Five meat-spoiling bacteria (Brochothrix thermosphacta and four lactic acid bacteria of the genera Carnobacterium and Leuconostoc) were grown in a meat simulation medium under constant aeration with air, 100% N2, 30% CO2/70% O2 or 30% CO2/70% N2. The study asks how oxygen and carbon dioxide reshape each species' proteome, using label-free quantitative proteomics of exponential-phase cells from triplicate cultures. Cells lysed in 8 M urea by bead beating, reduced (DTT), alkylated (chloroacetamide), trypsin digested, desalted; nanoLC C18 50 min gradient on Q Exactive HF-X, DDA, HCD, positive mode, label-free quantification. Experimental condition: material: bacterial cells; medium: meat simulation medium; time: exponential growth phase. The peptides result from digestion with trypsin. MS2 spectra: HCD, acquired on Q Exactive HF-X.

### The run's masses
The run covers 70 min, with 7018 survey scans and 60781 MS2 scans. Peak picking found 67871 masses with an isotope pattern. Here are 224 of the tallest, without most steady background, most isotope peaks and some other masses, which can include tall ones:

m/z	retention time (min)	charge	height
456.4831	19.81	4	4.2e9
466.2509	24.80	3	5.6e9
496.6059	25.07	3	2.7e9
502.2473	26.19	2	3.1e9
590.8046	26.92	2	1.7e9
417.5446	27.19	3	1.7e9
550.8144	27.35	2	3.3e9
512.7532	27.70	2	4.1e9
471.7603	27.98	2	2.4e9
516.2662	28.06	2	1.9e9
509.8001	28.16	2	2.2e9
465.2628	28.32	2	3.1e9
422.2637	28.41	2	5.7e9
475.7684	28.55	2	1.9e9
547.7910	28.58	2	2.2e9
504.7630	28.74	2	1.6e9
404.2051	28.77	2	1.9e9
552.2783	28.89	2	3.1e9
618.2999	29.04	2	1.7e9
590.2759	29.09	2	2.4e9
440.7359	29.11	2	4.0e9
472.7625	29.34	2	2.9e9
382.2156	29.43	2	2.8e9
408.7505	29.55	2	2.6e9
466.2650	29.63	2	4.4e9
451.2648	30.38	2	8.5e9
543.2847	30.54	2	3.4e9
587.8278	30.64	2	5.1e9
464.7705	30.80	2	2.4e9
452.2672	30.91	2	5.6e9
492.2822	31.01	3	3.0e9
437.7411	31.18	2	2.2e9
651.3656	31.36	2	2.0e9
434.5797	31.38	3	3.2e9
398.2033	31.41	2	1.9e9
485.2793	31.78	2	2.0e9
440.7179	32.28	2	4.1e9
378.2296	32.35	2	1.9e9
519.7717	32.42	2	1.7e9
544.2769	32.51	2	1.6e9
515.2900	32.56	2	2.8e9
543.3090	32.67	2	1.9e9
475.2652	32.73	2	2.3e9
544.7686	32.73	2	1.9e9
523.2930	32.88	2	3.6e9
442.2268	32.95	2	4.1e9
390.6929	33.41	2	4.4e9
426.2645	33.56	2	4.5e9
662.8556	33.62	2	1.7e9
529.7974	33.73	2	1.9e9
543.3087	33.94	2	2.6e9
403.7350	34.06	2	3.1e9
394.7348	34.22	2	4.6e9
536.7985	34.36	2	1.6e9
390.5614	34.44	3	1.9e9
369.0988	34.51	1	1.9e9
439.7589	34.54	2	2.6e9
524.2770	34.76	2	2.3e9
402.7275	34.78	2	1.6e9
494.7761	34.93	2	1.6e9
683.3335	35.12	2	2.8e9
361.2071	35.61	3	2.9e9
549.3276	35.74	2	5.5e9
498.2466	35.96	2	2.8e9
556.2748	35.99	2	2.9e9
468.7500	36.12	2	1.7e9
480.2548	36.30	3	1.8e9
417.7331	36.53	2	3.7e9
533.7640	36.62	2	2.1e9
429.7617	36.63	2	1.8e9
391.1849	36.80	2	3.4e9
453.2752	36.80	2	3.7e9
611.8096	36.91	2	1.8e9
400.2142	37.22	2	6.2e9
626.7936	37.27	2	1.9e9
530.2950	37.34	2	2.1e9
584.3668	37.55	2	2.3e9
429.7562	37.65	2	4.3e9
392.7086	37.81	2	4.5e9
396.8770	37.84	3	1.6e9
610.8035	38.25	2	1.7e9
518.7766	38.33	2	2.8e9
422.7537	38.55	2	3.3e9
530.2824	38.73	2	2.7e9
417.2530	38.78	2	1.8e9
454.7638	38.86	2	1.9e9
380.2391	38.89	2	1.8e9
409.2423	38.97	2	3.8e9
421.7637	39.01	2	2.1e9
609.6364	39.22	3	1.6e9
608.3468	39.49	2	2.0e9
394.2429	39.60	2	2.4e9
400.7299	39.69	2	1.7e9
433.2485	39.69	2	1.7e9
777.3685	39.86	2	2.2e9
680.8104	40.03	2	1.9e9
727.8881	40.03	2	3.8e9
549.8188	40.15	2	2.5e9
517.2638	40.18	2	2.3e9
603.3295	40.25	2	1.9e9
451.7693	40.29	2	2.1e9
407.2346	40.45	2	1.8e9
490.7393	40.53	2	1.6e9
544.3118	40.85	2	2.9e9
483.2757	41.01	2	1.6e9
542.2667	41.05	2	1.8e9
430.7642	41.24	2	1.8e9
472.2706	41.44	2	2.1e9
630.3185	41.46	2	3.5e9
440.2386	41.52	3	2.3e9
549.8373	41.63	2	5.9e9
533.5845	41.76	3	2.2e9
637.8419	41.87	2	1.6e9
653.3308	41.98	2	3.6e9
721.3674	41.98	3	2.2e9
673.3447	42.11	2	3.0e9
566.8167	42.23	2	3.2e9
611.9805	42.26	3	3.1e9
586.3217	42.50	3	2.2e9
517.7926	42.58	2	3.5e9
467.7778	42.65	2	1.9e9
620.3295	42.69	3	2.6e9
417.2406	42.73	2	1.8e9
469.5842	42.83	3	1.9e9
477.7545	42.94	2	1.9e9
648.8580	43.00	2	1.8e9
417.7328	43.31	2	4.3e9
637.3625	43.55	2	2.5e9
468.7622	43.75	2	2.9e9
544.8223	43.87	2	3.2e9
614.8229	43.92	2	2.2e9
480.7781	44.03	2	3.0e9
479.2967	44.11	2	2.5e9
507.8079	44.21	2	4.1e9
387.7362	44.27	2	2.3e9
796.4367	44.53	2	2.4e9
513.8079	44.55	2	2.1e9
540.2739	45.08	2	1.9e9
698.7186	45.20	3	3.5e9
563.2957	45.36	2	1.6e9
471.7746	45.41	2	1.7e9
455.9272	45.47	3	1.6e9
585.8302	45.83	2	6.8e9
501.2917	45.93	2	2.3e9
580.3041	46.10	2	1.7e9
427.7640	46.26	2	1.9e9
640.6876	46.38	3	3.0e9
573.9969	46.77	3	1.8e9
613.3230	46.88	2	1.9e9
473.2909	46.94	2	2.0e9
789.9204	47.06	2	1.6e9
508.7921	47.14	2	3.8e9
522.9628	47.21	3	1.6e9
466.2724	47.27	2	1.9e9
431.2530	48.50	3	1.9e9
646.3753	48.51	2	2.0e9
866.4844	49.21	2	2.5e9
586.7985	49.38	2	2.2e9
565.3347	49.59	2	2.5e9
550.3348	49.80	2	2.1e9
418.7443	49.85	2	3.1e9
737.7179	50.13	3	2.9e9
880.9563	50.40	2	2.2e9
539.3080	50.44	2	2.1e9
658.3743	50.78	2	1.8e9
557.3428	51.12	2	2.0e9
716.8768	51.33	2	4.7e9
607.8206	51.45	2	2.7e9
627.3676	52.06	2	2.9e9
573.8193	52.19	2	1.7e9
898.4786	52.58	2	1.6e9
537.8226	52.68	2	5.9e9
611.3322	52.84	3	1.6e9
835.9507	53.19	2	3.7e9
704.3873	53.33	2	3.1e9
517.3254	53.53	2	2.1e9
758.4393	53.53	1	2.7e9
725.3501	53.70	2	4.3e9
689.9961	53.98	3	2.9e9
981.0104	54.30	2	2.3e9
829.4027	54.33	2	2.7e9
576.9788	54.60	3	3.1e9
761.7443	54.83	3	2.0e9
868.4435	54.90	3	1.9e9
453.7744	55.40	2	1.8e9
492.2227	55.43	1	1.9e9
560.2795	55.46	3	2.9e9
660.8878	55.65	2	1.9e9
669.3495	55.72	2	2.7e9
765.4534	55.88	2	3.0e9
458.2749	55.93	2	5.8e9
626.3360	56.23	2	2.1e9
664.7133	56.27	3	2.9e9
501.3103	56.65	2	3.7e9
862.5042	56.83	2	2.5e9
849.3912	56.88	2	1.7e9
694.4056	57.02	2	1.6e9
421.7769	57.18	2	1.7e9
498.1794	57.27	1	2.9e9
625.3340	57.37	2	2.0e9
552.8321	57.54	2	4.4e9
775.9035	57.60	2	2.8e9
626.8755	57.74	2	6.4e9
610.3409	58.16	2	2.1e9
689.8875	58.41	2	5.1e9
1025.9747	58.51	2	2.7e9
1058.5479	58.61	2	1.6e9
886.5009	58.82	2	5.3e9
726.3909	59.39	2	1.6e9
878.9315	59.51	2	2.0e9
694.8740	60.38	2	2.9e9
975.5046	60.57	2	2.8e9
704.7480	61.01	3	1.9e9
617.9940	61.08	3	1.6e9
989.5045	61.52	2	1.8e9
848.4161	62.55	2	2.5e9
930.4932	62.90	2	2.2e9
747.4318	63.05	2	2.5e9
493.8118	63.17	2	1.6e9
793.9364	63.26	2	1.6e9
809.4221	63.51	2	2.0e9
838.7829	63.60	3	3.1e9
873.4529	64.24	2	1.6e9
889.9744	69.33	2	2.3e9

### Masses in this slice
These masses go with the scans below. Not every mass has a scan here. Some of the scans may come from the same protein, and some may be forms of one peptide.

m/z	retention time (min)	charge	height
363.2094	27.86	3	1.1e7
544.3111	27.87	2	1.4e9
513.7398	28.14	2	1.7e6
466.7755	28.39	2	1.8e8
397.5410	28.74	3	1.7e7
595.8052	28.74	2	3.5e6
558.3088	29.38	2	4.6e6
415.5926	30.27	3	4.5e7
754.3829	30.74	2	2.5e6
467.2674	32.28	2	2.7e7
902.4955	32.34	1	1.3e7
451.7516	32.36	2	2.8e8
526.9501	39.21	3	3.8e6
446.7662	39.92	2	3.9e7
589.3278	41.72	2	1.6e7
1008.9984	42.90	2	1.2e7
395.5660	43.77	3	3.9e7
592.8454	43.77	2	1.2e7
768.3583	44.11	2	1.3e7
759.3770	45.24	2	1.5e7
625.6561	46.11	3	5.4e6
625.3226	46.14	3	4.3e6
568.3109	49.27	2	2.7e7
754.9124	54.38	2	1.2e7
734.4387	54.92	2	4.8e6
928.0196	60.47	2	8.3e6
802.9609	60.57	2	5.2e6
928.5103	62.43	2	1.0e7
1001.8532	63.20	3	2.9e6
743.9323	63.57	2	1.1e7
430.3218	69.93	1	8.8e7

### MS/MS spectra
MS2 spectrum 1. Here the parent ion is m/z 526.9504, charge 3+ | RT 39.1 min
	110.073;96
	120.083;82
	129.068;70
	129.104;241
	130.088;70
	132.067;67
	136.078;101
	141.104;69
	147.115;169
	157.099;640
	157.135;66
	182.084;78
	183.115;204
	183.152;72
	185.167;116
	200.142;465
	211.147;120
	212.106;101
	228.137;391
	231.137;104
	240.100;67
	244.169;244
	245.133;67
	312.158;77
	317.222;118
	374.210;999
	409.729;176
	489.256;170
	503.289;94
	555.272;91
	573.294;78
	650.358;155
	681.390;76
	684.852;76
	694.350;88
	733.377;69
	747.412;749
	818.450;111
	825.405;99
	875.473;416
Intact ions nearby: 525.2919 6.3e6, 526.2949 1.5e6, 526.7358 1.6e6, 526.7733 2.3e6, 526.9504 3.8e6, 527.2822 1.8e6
Best candidate: IPNAQGGFHYHLPK
Match confidence: probable
From: Arginine repressor (argR, A0ABS7V6H2)
Identified fragments:
110.073,immonium H
120.083,immonium F
129.104,y_1-H2O
130.088,y_1-NH3
136.078,immonium Y
147.115,y_1
183.152,a_2
211.147,b_2
244.169,y_2
489.256,y_13^3
684.852,y_12^2
733.377,y_13^2

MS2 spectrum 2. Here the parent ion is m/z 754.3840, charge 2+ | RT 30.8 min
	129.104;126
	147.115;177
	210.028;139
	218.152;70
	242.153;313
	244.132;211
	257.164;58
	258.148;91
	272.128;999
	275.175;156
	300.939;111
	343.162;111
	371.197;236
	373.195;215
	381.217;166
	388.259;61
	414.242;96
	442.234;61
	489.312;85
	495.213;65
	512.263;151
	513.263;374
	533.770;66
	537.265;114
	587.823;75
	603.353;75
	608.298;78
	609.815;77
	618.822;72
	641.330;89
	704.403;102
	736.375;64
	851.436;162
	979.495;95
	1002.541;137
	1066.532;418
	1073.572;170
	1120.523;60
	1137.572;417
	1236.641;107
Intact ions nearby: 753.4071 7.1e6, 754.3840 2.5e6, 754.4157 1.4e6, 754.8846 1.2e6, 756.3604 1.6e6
Best candidate: DGVVASQM[Oxidation]TNTIQK
Match confidence: secure
From: Arginine repressor (argR, A0ABS7V6H2)
Identified fragments:
129.104,y_1-H2O
147.115,y_1
242.153,IQ internal
244.132,a_3
257.164,y_2-H2O
258.148,y_2-NH3
272.128,b_3
275.175,y_2
371.197,b_4
388.259,y_3
414.242,a_5
442.234,b_5
489.312,y_4
533.770,y_9^2
603.353,y_5
609.815,y_11-H2O^2
618.822,y_11^2
704.403,y_6
851.436,y_7
979.495,y_8
1066.532,y_9
1073.572,y_10-CH4SO
1137.572,y_10
1236.641,y_11

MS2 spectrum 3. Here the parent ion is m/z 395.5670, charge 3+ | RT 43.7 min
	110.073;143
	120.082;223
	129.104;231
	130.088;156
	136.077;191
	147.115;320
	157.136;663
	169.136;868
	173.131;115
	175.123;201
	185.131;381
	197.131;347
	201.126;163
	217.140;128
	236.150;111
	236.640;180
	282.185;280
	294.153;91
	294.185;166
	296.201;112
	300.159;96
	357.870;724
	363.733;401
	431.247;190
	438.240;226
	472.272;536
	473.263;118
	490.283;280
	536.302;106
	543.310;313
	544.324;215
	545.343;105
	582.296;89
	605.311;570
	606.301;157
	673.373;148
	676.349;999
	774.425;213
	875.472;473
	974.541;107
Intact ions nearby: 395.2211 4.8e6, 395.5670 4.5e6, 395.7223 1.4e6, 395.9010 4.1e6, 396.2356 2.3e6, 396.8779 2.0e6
Best candidate: IPVTTELHFK
Match confidence: secure
From: TlyA family RNA methyltransferase (KII88_06930, A0AB35G0K6)
Identified fragments:
110.073,immonium H
120.082,immonium F
129.104,y_1-H2O
130.088,y_1-NH3
147.115,y_1
294.185,y_2
357.870,y_9^3
431.247,y_3
438.240,y_7^2
536.302,y_9^2
673.373,y_5
774.425,y_6
875.472,y_7
974.541,y_8

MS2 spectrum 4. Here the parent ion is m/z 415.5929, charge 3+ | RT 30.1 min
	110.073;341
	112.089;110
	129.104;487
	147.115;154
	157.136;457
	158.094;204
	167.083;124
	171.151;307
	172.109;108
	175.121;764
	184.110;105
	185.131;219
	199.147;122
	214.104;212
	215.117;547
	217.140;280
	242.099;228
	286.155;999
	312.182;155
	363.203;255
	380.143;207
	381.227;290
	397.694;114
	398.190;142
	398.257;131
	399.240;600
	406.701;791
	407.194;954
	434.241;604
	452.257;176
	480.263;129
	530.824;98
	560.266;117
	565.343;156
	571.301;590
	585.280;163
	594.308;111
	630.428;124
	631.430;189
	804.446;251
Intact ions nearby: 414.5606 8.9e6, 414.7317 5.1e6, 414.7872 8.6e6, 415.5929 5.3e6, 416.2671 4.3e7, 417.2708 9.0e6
Best candidate: ALKKPLNSFAR
Match confidence: secure
From: 30S ribosomal protein S20 (KII88_08495, A0AB35G1C5)
Identified fragments:
112.089,immonium R-NH3
157.136,a_2
158.094,y_1-NH3
175.121,y_1
185.131,b_2
480.263,y_4
530.824,y_9^2
594.308,y_5
804.446,y_7

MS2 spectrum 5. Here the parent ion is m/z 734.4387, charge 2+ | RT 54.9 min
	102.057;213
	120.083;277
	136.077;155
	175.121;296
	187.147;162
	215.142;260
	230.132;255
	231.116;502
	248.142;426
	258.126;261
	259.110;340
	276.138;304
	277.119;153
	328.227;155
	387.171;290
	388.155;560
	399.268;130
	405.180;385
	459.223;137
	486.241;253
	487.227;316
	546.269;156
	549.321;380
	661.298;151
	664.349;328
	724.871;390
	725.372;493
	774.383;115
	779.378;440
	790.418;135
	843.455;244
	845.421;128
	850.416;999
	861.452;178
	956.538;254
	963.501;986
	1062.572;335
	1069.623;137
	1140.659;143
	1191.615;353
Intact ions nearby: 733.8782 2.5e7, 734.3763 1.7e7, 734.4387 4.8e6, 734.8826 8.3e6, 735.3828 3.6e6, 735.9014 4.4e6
Best candidate: TLLALIQQQQVGR
Match confidence: probable
From: Arginine repressor (argR, A0ABS7V6H2)
Identified fragments:
175.121,y_1
187.147,a_2
215.142,b_2
328.227,b_3
399.268,b_4
843.455,y_7
956.538,y_8
1069.623,y_9
1140.659,y_10
Probable second peptide in the scan: QFEVLADDFQVR [z=2] - b_2 276.138, b_3 405.180, y_4 549.321, y_5 664.349, y_6 779.378, y_7 850.416, y_8 963.501, y_9 1062.572, y_10 1191.615

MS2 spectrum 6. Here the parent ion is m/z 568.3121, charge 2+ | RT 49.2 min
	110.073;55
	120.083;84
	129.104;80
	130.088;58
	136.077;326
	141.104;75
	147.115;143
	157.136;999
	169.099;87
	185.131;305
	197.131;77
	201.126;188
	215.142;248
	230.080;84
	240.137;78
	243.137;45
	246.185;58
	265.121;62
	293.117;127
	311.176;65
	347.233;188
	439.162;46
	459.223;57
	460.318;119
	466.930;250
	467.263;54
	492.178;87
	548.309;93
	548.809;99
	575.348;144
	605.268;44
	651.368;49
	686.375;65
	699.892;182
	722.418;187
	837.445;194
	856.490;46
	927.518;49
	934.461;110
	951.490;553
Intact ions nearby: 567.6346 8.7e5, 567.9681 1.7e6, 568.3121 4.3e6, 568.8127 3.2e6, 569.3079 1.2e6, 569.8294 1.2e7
Best candidate: ALNDFDITVK
Match confidence: secure
From: TlyA family RNA methyltransferase (KII88_06930, A0AB35G0K6)
Identified fragments:
120.083,immonium F
129.104,y_1-H2O
130.088,y_1-NH3
147.115,y_1
157.136,a_2
185.131,b_2
197.131,IT-H2O internal
201.126,TV internal
215.142,IT internal
230.080,ND internal
246.185,y_2
347.233,y_3
460.318,y_4
492.178,NDFD internal
575.348,y_5
722.418,y_6
837.445,y_7
934.461,y_8-NH3
951.490,y_8

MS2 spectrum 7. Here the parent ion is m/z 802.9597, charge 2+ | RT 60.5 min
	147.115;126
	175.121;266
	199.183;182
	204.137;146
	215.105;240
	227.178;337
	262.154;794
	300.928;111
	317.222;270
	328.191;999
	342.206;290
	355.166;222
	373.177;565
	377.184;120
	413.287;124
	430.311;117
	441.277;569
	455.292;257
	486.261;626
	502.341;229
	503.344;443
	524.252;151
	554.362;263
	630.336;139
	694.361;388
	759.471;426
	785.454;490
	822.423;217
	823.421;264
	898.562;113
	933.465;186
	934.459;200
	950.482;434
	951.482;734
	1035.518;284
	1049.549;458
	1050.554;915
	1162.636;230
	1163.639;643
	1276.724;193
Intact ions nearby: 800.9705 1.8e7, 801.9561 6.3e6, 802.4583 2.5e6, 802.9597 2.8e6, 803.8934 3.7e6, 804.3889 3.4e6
Best candidate: VDILLVQQGLFDSR isolated at M+2
Match confidence: secure
From: TlyA family RNA methyltransferase (KII88_06930, A0AB35G0K6)
Identified fragments:
175.121,y_1
215.105,b_2
262.154,y_2
328.191,b_3
342.206,DIL internal
377.184,y_3
441.277,b_4
455.292,DILL internal
524.252,y_4
554.362,b_5
694.361,y_6
822.423,y_7
823.421,y_7 13C
950.482,y_8
951.482,y_8 13C
1049.549,y_9
1050.554,y_9 13C
1162.636,y_10
1163.639,y_10 13C

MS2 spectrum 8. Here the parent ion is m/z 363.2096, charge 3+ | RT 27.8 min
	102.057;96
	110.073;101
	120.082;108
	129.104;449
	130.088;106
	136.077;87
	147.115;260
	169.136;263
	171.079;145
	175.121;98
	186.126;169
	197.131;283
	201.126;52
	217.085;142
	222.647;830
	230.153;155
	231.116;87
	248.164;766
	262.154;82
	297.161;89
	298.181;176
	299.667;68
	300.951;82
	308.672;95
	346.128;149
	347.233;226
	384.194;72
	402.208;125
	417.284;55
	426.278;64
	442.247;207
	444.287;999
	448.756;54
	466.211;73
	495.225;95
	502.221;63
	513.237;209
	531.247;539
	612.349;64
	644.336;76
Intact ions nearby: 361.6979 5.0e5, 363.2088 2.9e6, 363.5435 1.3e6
Best candidate: GKSEELPVTK
Match confidence: secure
From: 30S ribosomal protein S20 (KII88_08495, A0AB35G1C5)
Identified fragments:
102.057,immonium E
129.104,y_1-H2O
130.088,y_1-NH3
147.115,y_1
169.136,PV-CO internal
186.126,b_2
197.131,PV internal
201.126,VT internal
217.085,SE internal
222.647,y_4^2
230.153,y_2-H2O
248.164,y_2
298.181,PVT internal
346.128,SEE internal
347.233,y_3
384.194,b_4-H2O
426.278,y_4-H2O
444.287,y_4
513.237,b_5-H2O
531.247,b_5
644.336,b_6

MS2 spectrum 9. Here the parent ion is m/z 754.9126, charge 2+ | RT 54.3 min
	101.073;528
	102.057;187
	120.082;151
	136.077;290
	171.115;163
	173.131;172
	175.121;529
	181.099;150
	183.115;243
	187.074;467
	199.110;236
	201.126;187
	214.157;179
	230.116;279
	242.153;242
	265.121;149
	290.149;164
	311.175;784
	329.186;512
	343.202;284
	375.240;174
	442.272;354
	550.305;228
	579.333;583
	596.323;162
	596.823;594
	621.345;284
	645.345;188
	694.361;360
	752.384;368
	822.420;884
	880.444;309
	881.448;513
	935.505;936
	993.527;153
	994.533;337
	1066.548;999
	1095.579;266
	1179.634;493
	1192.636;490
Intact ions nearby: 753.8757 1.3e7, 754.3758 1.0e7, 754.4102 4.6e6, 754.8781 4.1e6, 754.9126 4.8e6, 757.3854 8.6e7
Best candidate: VTQLMIQDGFSIR isolated at M+1
Match confidence: secure
From: TlyA family RNA methyltransferase (KII88_06930, A0AB35G0K6)
Identified fragments:
101.073,immonium Q
120.082,immonium F
173.131,a_2
175.121,y_1
183.115,b_2-H2O
201.126,b_2
214.157,QL-CO internal
230.116,TQ internal
242.153,QL internal
311.175,b_3-H2O
329.186,b_3
343.202,TQL internal
375.240,y_3
442.272,b_4
579.333,y_5
645.345,y_11-H2O^2
694.361,y_6
822.420,y_7
935.505,y_8
1066.548,y_9
1179.634,y_10

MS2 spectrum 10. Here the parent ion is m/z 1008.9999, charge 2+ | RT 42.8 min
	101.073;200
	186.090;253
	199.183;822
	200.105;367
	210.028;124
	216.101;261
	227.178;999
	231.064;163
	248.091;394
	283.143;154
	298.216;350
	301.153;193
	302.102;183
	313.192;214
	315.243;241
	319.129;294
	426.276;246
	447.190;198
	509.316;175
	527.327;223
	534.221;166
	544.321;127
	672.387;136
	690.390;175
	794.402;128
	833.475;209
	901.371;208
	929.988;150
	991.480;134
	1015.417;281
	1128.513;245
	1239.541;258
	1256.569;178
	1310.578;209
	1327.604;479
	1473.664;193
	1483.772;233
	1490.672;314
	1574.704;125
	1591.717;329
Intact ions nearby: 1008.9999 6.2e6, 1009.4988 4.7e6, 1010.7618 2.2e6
Best candidate: LLAQTYAQLNHTESQAND
Match confidence: secure
From: TlyA family RNA methyltransferase (KII88_06930, A0AB35G0K6)
Identified fragments:
101.073,immonium Q
186.090,AN internal
199.183,a_2
200.105,AQ internal
216.101,SQ internal
227.178,b_2
231.064,y_2-NH3
248.091,y_2
283.143,AQT-H2O internal
298.216,b_3
301.153,AQT internal
302.102,y_3-NH3
313.192,LAQ internal
319.129,y_3
426.276,b_4
447.190,y_4
509.316,b_5-H2O
527.327,b_5
534.221,y_5
690.390,b_6
901.371,y_8
1015.417,y_9
1128.513,y_10
1239.541,y_11-NH3
1256.569,y_11
1310.578,y_12-NH3
1327.604,y_12
1483.772,b_13
1490.672,y_13
1574.704,y_14-NH3
1591.717,y_14

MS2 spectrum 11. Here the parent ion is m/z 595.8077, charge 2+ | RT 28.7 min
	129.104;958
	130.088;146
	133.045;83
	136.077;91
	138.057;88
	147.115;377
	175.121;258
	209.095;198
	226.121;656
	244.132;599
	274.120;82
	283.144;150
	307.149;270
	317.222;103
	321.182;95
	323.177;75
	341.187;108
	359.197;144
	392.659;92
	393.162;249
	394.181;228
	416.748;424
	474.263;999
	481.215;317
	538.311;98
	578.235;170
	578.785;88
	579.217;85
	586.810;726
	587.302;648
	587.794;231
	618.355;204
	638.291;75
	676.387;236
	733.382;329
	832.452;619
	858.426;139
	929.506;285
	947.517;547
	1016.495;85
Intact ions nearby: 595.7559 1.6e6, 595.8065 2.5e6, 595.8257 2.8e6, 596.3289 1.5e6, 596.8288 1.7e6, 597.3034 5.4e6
Best candidate: QDDRPYLQR
Match confidence: probable
From: Arginine repressor (argR, A0ABS7V6H2)
Identified fragments:
136.077,immonium Y
175.121,y_1
416.748,y_6^2
474.263,y_7^2
676.387,y_5
929.506,y_7-H2O
947.517,y_7
1016.495,b_8

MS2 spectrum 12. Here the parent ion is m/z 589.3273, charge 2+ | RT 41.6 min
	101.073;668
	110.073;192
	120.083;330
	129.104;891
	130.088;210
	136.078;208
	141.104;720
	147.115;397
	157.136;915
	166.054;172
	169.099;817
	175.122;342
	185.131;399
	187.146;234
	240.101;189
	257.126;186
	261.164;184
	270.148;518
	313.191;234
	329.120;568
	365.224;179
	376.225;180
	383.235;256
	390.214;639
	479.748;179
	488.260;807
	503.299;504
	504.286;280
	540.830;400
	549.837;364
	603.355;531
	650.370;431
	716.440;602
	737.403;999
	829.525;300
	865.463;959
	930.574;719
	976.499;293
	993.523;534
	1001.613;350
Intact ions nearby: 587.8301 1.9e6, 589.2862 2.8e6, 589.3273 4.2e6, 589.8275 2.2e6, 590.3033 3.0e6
Best candidate: ALQQSFLSQR
Match confidence: secure
From: Arginine repressor (argR, A0ABS7V6H2)
Identified fragments:
101.073,immonium Q
120.083,immonium F
157.136,a_2
175.122,y_1
185.131,b_2
257.126,QQ internal
261.164,FL internal
313.191,b_3
390.214,y_3
488.260,y_8-H2O^2
503.299,y_4
650.370,y_5
737.403,y_6
865.463,y_7
976.499,y_8-NH3
993.523,y_8

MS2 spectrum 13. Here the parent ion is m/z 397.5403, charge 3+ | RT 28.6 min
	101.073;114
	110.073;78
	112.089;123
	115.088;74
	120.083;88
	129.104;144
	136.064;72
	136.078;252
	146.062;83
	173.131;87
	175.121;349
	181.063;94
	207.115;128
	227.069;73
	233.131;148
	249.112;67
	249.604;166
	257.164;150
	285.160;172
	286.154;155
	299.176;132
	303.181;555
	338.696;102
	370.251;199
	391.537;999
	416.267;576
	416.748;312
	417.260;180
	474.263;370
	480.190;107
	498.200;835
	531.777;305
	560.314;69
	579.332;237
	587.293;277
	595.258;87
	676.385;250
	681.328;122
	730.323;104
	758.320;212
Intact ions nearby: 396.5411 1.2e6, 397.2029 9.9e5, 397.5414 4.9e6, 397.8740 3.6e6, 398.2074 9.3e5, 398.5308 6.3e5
The same neutral mass as scan 11, at another charge and at about the same time. Shared peaks include scan 11's y_1, y_5, y_6^2 and y_7^2.
Best candidate: QDDRPYLQR
Match confidence: secure
From: Arginine repressor (argR, A0ABS7V6H2)
Identified fragments:
101.073,a_1
112.089,immonium R-NH3
136.078,immonium Y
175.121,y_1
227.069,b_2-NH3
249.112,b_4-H2O^2
249.604,b_4-NH3^2
286.154,y_2-NH3
303.181,y_2
338.696,y_5^2
391.537,parent-H2O^3
416.267,y_3
416.748,y_6^2
474.263,y_7^2
498.200,b_4-NH3
531.777,y_8^2
579.332,y_4
595.258,b_5-NH3
676.385,y_5
758.320,b_6-NH3

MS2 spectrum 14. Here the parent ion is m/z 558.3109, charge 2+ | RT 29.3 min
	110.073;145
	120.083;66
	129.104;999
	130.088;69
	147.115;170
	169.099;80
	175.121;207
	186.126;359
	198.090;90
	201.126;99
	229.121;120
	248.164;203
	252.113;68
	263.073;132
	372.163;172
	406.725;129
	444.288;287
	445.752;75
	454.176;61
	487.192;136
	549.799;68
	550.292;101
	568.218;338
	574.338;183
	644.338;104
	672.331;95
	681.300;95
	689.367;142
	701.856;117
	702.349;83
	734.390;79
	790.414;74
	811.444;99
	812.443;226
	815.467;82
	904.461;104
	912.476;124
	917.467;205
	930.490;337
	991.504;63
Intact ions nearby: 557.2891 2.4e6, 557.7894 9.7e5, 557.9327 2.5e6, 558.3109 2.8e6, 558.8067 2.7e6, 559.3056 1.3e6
Compared with scan 8, this peptide measures about 28.00 Da heavier. Shared peaks include that scan's b_2, y_1, y_2 and y_4. Shifted by that mass: scan 8's b_6 to 672.331.
Best candidate: GKS[Formyl]EELPVTK
Match confidence: probable
From: 30S ribosomal protein S20 (KII88_08495, A0AB35G1C5)
Identified fragments:
129.104,y_1-H2O
130.088,y_1-NH3
147.115,y_1
169.099,b_2-NH3
186.126,b_2
248.164,y_2
444.288,y_4
549.799,parent-NH3^2
644.338,a_6
672.331,b_6
815.467,y_7
912.476,y_8-H2O
930.490,y_8

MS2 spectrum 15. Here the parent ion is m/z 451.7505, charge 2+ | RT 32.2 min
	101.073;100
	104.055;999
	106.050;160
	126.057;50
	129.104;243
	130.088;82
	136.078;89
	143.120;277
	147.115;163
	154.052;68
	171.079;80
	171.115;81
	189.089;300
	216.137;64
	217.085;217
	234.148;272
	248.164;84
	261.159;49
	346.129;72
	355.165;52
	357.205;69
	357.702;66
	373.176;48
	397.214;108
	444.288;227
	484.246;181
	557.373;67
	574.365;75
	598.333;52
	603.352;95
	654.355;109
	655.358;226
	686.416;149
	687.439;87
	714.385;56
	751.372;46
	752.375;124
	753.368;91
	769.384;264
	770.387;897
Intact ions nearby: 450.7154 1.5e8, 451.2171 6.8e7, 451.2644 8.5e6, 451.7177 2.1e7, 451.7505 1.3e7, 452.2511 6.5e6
Relative to scan 8, this peptide measures about 185.12 Da lighter. Shared peaks include that scan's y_1, y_2 and y_4. Shifted by that mass: scan 8's b_5 to 346.129 (b_3 here).
Best candidate: SEELPVTK
Match confidence: secure
From: 30S ribosomal protein S20 (KII88_08495, A0AB35G1C5)
Identified fragments:
129.104,y_1-H2O
130.088,y_1-NH3
147.115,y_1
189.089,a_2
217.085,b_2
248.164,y_2
346.129,b_3
444.288,y_4
557.373,y_5
686.416,y_6

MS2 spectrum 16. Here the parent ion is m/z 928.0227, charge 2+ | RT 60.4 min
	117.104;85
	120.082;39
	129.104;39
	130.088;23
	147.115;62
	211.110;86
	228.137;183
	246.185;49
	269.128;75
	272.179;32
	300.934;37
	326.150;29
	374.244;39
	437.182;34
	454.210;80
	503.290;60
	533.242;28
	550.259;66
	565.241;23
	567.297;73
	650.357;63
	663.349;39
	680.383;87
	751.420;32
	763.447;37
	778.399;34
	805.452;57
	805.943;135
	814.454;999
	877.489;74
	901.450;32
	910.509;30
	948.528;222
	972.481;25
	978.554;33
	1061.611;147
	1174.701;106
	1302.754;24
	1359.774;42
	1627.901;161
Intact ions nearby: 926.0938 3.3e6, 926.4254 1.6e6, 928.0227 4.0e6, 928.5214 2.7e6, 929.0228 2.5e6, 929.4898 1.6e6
Best candidate: VQPGNGQLIANLFEQVK
Match confidence: secure
From: Arginine repressor (argR, A0ABS7V6H2)
Identified fragments:
120.082,immonium F
129.104,y_1-H2O
130.088,y_1-NH3
147.115,y_1
211.110,b_2-NH3
228.137,b_2
246.185,y_2
269.128,PGN internal
326.150,PGNG internal
374.244,y_3
454.210,PGNGQ internal
503.290,y_4
567.297,PGNGQL internal
650.357,y_5
763.447,y_6
805.452,y_15-H2O^2
805.943,y_15-NH3^2
814.454,y_15^2
877.489,y_7
948.528,y_8
978.554,b_10
1061.611,y_9
1174.701,y_10
1302.754,y_11
1359.774,y_12
1627.901,y_15

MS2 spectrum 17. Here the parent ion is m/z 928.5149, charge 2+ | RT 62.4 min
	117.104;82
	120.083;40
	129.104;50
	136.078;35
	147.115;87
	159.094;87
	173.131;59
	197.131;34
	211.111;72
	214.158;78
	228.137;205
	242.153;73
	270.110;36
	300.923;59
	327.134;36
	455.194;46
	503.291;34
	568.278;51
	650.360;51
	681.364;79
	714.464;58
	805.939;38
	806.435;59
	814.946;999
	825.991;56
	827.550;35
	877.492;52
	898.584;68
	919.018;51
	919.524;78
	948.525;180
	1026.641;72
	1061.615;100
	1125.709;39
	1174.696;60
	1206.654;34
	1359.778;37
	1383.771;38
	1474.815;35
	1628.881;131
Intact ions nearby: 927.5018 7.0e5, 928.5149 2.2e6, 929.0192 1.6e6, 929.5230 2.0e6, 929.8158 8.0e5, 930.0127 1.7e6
Relative to scan 16, this peptide measures about 0.98 Da heavier. Shared peaks include scan 16's y_1, y_4, y_5, y_7, y_8, y_9, y_10 and y_12. Moved by the same mass, divided by the ion's charge: that scan's y_15 to 1628.881, y_15^2 to 814.946.
Best candidate: VQPGN[Deamidated]GQLIANLFEQVK
Match confidence: secure
From: Arginine repressor (argR, A0ABS7V6H2)
Identified fragments:
120.083,immonium F
129.104,y_1-H2O
147.115,y_1
211.111,b_2-NH3
214.158,QL-CO internal
228.137,b_2
242.153,QL internal
270.110,PGN[Deamidated] internal
327.134,PGN[Deamidated]G internal
455.194,PGN[Deamidated]GQ internal
503.291,y_4
568.278,PGN[Deamidated]GQL internal
650.360,y_5
805.939,y_15-H2O^2
806.435,y_15-NH3^2
814.946,y_15^2
877.492,y_7
948.525,y_8
1061.615,y_9
1174.696,y_10
1206.654,b_12
1359.778,y_12
1474.815,y_13
1628.881,y_15

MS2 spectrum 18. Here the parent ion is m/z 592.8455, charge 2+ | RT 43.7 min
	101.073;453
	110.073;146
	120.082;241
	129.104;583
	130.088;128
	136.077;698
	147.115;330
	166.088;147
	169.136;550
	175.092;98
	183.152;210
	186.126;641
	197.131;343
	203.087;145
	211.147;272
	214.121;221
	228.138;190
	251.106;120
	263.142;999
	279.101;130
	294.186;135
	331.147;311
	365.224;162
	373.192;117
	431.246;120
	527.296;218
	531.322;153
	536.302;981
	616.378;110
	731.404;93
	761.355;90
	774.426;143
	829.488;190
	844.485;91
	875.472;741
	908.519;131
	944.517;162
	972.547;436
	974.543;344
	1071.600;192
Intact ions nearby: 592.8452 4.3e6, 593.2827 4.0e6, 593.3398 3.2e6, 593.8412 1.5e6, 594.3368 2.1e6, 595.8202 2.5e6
Same neutral mass as scan 3, at another charge and at about the same time. Recurring here: that scan's y_1, y_2, y_3, y_6, y_7, y_8 and y_9^2.
Best candidate: IPVTTELHFK
Match confidence: secure
From: TlyA family RNA methyltransferase (KII88_06930, A0AB35G0K6)
Identified fragments:
110.073,immonium H
120.082,immonium F
129.104,y_1-H2O
130.088,y_1-NH3
147.115,y_1
183.152,a_2
211.147,b_2
294.186,y_2
431.246,y_3
536.302,y_9^2
774.426,y_6
875.472,y_7
974.543,y_8
1071.600,y_9

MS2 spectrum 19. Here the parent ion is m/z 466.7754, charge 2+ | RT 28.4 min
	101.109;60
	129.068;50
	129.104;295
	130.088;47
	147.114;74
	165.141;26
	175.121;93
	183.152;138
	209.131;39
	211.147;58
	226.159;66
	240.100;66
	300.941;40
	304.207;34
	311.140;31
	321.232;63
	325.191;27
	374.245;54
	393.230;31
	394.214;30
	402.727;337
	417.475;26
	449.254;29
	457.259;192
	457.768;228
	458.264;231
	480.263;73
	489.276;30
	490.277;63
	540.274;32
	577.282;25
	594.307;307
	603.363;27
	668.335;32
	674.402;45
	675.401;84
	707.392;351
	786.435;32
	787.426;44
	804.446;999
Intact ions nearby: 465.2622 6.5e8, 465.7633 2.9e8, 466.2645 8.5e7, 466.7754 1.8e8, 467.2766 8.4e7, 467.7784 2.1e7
Against scan 4, the neutral mass is about 312.22 Da lighter. Recurring here: that scan's y_1, y_4, y_5 and y_7.
Best candidate: KPLNSFAR
Match confidence: secure
From: 30S ribosomal protein S20 (KII88_08495, A0AB35G1C5)
Identified fragments:
101.109,a_1
175.121,y_1
183.152,PL-CO internal
209.131,b_2-NH3
211.147,PL internal
226.159,b_2
321.232,b_3-H2O
325.191,PLN internal
393.230,y_3
394.214,y_7-NH3^2
402.727,y_7^2
457.768,parent-H2O^2
458.264,parent-NH3^2
480.263,y_4
577.282,y_5-NH3
594.307,y_5
707.392,y_6
786.435,y_7-H2O
787.426,y_7-NH3
804.446,y_7

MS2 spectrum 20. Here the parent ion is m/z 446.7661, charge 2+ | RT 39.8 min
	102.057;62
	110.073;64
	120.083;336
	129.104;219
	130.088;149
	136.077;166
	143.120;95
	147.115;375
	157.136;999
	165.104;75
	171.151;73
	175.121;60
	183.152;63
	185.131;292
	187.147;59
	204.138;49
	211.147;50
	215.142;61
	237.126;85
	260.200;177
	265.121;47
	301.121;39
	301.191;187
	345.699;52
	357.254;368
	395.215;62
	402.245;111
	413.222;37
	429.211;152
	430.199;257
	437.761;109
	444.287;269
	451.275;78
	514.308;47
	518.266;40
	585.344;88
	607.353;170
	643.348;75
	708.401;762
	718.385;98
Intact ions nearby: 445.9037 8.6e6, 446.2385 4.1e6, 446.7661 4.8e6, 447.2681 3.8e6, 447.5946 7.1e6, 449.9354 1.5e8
Best candidate: ALTYSPIK
Match confidence: secure
From: TlyA family RNA methyltransferase (KII88_06930, A0AB35G0K6)
Identified fragments:
129.104,y_1-H2O
130.088,y_1-NH3
136.077,immonium Y
147.115,y_1
157.136,a_2
183.152,PI-CO internal
185.131,b_2
187.147,LT-CO internal
211.147,PI internal
215.142,LT internal
237.126,TY-CO internal
260.200,y_2
265.121,TY internal
345.699,y_6-H2O^2
357.254,y_3
402.245,y_7-H2O^2
437.761,parent-H2O^2
444.287,y_4
518.266,b_5-H2O
607.353,y_5
708.401,y_6
Probable second peptide in the scan: KQSGLEIGNLPGK [z=3] - y_2 204.138, y_3 301.191, b_5 514.308, y_6 585.344, b_6 643.348

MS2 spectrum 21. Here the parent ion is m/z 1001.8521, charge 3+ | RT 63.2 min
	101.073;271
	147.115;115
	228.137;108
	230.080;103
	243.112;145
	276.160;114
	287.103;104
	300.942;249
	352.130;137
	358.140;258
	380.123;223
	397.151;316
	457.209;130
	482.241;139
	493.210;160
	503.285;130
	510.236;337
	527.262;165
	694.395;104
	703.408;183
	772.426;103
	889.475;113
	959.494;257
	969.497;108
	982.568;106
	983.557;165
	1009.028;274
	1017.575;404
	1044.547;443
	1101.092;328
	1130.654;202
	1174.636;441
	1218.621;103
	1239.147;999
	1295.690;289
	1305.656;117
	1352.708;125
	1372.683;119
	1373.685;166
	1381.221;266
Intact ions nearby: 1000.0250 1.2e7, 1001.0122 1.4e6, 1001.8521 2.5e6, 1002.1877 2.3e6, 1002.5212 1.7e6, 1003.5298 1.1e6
Best candidate: GGQGNIEFLAVLIRDDSPTMADSINIEK
Match confidence: secure
From: TlyA family RNA methyltransferase (KII88_06930, A0AB35G0K6)
Identified fragments:
101.073,immonium Q
147.115,y_1
228.137,NI internal
243.112,b_3
276.160,y_2
397.151,b_5-NH3
503.285,y_4
510.236,b_6-NH3
527.262,b_6
703.408,y_6
889.475,y_8
959.494,y_17^2
969.497,b_10-H2O
1009.028,y_18^2
1044.547,y_19^2
1101.092,y_20^2
1174.636,y_21^2
1218.621,y_11
1239.147,y_22^2
1295.690,y_23^2
1305.656,y_12
1352.708,y_24^2
1381.221,y_25^2

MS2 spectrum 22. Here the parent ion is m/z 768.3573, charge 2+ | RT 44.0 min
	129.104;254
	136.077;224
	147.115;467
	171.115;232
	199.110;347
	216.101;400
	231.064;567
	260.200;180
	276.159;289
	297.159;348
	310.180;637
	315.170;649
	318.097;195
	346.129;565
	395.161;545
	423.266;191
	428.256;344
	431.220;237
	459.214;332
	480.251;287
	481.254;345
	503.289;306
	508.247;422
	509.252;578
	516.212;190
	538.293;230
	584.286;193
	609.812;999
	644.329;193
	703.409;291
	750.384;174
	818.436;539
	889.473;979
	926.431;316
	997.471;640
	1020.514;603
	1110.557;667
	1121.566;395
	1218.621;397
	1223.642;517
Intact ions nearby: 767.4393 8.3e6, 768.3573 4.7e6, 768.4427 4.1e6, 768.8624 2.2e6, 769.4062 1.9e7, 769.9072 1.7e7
Against scan 21, this peptide measures about 1467.83 Da lighter. Recurring here: scan 21's y_1, y_2, y_4, y_6, y_8 and y_11.
Best candidate: DDSPTMADSINIEK
Match confidence: secure
From: TlyA family RNA methyltransferase (KII88_06930, A0AB35G0K6)
Identified fragments:
129.104,y_1-H2O
147.115,y_1
231.064,b_2
276.159,y_2
297.159,SIN-H2O internal
315.170,SIN internal
318.097,b_3
428.256,SINI internal
503.289,y_4
609.812,y_11^2
644.329,y_12-H2O^2
703.409,y_6
818.436,y_7
889.473,y_8
1020.514,y_9
1121.566,y_10
1218.621,y_11

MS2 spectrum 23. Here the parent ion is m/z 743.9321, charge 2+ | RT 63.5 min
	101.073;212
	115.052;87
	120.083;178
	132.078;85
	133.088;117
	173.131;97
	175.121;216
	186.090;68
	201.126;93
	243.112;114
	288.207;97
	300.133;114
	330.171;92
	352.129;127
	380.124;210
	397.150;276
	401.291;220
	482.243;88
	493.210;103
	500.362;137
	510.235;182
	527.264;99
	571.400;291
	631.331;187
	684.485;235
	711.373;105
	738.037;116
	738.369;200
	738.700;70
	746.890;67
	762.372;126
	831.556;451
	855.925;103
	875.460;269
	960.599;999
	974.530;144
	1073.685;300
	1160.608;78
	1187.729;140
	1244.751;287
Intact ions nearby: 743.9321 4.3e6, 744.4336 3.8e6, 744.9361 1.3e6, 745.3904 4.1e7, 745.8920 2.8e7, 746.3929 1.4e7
Best candidate: GGQGNIEFLAVLIR
Match confidence: secure
From: TlyA family RNA methyltransferase (KII88_06930, A0AB35G0K6)
Identified fragments:
101.073,immonium Q
115.052,b_2
120.083,immonium F
175.121,y_1
186.090,GQ internal
243.112,b_3
288.207,y_2
300.133,b_4
397.150,b_5-NH3
401.291,y_3
500.362,y_4
510.235,b_6-NH3
527.264,b_6
571.400,y_5
684.485,y_6
831.556,y_7
960.599,y_8
1073.685,y_9
1187.729,y_10
1244.751,y_11

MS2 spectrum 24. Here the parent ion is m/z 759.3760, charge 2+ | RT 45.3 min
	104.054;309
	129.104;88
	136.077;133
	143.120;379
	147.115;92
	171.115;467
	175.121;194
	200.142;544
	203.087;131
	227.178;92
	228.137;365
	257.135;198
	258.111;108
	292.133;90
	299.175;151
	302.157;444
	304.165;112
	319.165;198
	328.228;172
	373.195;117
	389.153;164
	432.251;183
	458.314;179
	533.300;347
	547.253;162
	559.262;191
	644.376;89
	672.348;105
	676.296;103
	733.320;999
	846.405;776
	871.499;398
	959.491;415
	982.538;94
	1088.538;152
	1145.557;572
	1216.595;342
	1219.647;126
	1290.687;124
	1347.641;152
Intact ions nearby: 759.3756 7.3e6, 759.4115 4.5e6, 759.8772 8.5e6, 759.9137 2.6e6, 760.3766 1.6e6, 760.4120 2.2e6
Best candidate: AVMAGEILGENEER
Match confidence: secure
From: TlyA family RNA methyltransferase (KII88_06930, A0AB35G0K6)
Identified fragments:
104.054,immonium M
143.120,a_2
171.115,b_2
175.121,y_1
203.087,MA internal
227.178,IL internal
258.111,AGE internal
302.157,b_3
304.165,y_2
373.195,b_4
389.153,MAGE internal
547.253,y_4
559.262,b_6
672.348,b_7
676.296,y_5
733.320,y_6
846.405,y_7
959.491,y_8
1088.538,y_9
1145.557,y_10
1216.595,y_11
1347.641,y_12

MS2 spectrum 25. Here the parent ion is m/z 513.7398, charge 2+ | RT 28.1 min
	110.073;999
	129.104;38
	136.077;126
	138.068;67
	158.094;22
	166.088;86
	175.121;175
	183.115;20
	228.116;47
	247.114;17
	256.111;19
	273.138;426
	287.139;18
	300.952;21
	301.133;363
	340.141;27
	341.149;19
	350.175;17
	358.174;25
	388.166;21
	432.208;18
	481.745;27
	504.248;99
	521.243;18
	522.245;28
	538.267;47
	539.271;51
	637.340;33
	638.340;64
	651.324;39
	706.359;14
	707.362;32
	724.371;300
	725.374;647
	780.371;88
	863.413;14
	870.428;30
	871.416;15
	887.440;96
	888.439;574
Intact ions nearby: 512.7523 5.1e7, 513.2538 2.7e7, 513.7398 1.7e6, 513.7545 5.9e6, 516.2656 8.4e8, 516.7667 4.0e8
Best candidate: VM[Oxidation]ENTNFR
Match confidence: probable
From: TlyA family RNA methyltransferase (KII88_06930, A0AB35G0K6)
Identified fragments:
158.094,y_1-NH3
175.121,y_1
247.114,b_2
651.324,y_5
780.371,y_6

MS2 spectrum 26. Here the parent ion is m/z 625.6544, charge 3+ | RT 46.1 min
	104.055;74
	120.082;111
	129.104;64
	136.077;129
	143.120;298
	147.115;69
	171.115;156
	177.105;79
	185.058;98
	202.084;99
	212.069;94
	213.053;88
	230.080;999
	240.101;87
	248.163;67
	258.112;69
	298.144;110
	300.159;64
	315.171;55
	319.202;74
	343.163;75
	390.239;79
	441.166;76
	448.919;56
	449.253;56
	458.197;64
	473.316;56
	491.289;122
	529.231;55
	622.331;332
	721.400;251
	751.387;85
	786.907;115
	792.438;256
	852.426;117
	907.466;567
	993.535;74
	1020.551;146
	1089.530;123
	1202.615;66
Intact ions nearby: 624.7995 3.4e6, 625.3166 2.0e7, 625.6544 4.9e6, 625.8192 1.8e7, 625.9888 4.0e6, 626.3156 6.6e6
Best candidate: AVMAGEILGENEERLDK isolated at M+1
Match confidence: probable
From: TlyA family RNA methyltransferase (KII88_06930, A0AB35G0K6)
Identified fragments:
104.055,immonium M
129.104,y_1-H2O
143.120,a_2
147.115,y_1
171.115,b_2
751.387,y_13^2
786.907,y_14^2
852.426,y_15^2
1089.530,y_9
1202.615,y_10

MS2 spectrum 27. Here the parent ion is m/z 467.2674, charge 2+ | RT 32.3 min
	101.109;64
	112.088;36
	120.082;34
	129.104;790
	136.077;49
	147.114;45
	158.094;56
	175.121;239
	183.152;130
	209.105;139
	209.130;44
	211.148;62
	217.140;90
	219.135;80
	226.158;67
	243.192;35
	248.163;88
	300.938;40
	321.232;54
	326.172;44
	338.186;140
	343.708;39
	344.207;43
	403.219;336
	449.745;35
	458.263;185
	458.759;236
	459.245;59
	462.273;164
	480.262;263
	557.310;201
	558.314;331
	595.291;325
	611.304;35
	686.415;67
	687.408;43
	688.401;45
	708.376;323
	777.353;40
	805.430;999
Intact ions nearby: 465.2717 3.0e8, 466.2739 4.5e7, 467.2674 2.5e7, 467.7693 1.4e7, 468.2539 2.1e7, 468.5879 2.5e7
Compared with scan 19, the neutral mass is about 0.98 Da heavier. The peaks in common include that scan's b_2, y_1 and y_4. Moved by the same mass, divided by the ion's charge: scan 19's y_5 to 595.291, y_6 to 708.376, y_7 to 805.430, y_7^2 to 403.219.
Best candidate: KPLN[Deamidated]SFAR
Match confidence: secure
From: 30S ribosomal protein S20 (KII88_08495, A0AB35G1C5)
Identified fragments:
101.109,a_1
112.088,immonium R-NH3
120.082,immonium F
158.094,y_1-NH3
175.121,y_1
183.152,PL-CO internal
209.130,b_2-NH3
211.148,PL internal
226.158,b_2
321.232,b_3-H2O
403.219,y_7^2
458.263,parent-H2O^2
458.759,parent-NH3^2
480.262,y_4
595.291,y_5
708.376,y_6
805.430,y_7

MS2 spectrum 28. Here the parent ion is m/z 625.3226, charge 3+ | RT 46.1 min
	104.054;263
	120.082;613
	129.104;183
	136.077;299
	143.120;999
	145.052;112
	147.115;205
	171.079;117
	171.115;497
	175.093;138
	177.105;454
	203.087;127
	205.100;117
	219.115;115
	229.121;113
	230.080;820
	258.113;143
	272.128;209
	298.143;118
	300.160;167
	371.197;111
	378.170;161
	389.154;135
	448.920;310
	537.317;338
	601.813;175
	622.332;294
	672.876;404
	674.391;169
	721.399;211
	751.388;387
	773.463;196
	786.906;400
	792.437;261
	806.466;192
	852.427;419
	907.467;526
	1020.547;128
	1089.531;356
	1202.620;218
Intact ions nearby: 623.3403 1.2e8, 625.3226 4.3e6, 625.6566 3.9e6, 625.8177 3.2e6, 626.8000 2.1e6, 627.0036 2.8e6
Compared with scan 24, this peptide measures about 356.21 Da heavier. Recurring here: that scan's b_2. Shifted by that mass: that scan's y_6 to 1089.531 (y_9 here), y_7 to 1202.620 (y_10 here).
Best candidate: AVMAGEILGENEERLDK
Match confidence: probable
From: TlyA family RNA methyltransferase (KII88_06930, A0AB35G0K6)
Identified fragments:
104.054,immonium M
129.104,y_1-H2O
143.120,a_2
147.115,y_1
171.115,b_2
258.113,AGE internal
300.160,GEI internal
371.197,AGEI internal
389.154,MAGE internal
601.813,y_10^2
751.388,y_13^2
786.906,y_14^2
852.427,y_15^2
1089.531,y_9
1202.620,y_10
Probable second peptide in the scan: DNIDAVMTAATK [z=2] - b_2 230.080, y_6 622.332, y_7 721.399, y_8 792.437, y_9 907.467, y_10 1020.547

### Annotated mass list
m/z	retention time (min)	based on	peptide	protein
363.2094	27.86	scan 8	GKSEELPVTK	30S ribosomal protein S20 (A0AB35G1C5)
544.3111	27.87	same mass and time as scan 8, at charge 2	GKSEELPVTK	30S ribosomal protein S20 (A0AB35G1C5)
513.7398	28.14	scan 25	VM[Oxidation]ENTNFR	TlyA family RNA methyltransferase (A0AB35G0K6)
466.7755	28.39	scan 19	KPLNSFAR	30S ribosomal protein S20 (A0AB35G1C5)
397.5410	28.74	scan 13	QDDRPYLQR	argR
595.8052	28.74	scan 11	QDDRPYLQR	argR
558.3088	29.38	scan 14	GKS[Formyl]EELPVTK	30S ribosomal protein S20 (A0AB35G1C5)
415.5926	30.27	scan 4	ALKKPLNSFAR	30S ribosomal protein S20 (A0AB35G1C5)
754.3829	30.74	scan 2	DGVVASQM[Oxidation]TNTIQK	argR
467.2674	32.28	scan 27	KPLN[Deamidated]SFAR	30S ribosomal protein S20 (A0AB35G1C5)
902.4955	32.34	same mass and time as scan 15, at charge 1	SEELPVTK	30S ribosomal protein S20 (A0AB35G1C5)
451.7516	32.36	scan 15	SEELPVTK	30S ribosomal protein S20 (A0AB35G1C5)
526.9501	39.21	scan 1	IPNAQGGFHYHLPK	argR
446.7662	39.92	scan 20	ALTYSPIK	TlyA family RNA methyltransferase (A0AB35G0K6)
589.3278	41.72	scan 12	ALQQSFLSQR	argR
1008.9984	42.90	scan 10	LLAQTYAQLNHTESQAND	TlyA family RNA methyltransferase (A0AB35G0K6)
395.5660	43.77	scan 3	IPVTTELHFK	TlyA family RNA methyltransferase (A0AB35G0K6)
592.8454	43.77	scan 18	IPVTTELHFK	TlyA family RNA methyltransferase (A0AB35G0K6)
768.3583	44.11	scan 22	DDSPTMADSINIEK	TlyA family RNA methyltransferase (A0AB35G0K6)
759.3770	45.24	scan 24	AVMAGEILGENEER	TlyA family RNA methyltransferase (A0AB35G0K6)
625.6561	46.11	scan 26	AVMAGEILGENEERLDK isolated at M+1	TlyA family RNA methyltransferase (A0AB35G0K6)
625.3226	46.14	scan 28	AVMAGEILGENEERLDK	TlyA family RNA methyltransferase (A0AB35G0K6)
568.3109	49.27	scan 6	ALNDFDITVK	TlyA family RNA methyltransferase (A0AB35G0K6)
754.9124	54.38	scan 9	VTQLMIQDGFSIR isolated at M+1	TlyA family RNA methyltransferase (A0AB35G0K6)
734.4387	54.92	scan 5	TLLALIQQQQVGR	argR
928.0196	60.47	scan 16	VQPGNGQLIANLFEQVK	argR
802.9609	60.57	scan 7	VDILLVQQGLFDSR isolated at M+2	TlyA family RNA methyltransferase (A0AB35G0K6)
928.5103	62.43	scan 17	VQPGN[Deamidated]GQLIANLFEQVK	argR
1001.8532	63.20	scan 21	GGQGNIEFLAVLIRDDSPTMADSINIEK	TlyA family RNA methyltransferase (A0AB35G0K6)
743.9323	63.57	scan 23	GGQGNIEFLAVLIR	TlyA family RNA methyltransferase (A0AB35G0K6)
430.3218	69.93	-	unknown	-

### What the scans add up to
- Scans 1, 2, 5, 11, 12, 13, 16 and 17: 6 peptides of Arginine repressor (argR, A0ABS7V6H2). These scans cover residues 9-21, 53-75, 79-88, 98-114 and 134-147 of its 151 residues.
- Scans 3, 6, 7, 9, 10, 18, 20, 21, 22, 23, 24, 25, 26 and 28: 12 peptides of TlyA family RNA methyltransferase (KII88_06930, A0AB35G0K6). These scans cover residues 9-22, 28-44, 49-58, 75-84, 132-139 and 214-280 of its 280 residues.
- Scans 4, 8, 14, 15, 19 and 27: 4 peptides of 30S ribosomal protein S20 (KII88_08495, A0AB35G1C5). These scans cover residues 2-12 and 38-47 of its 47 residues.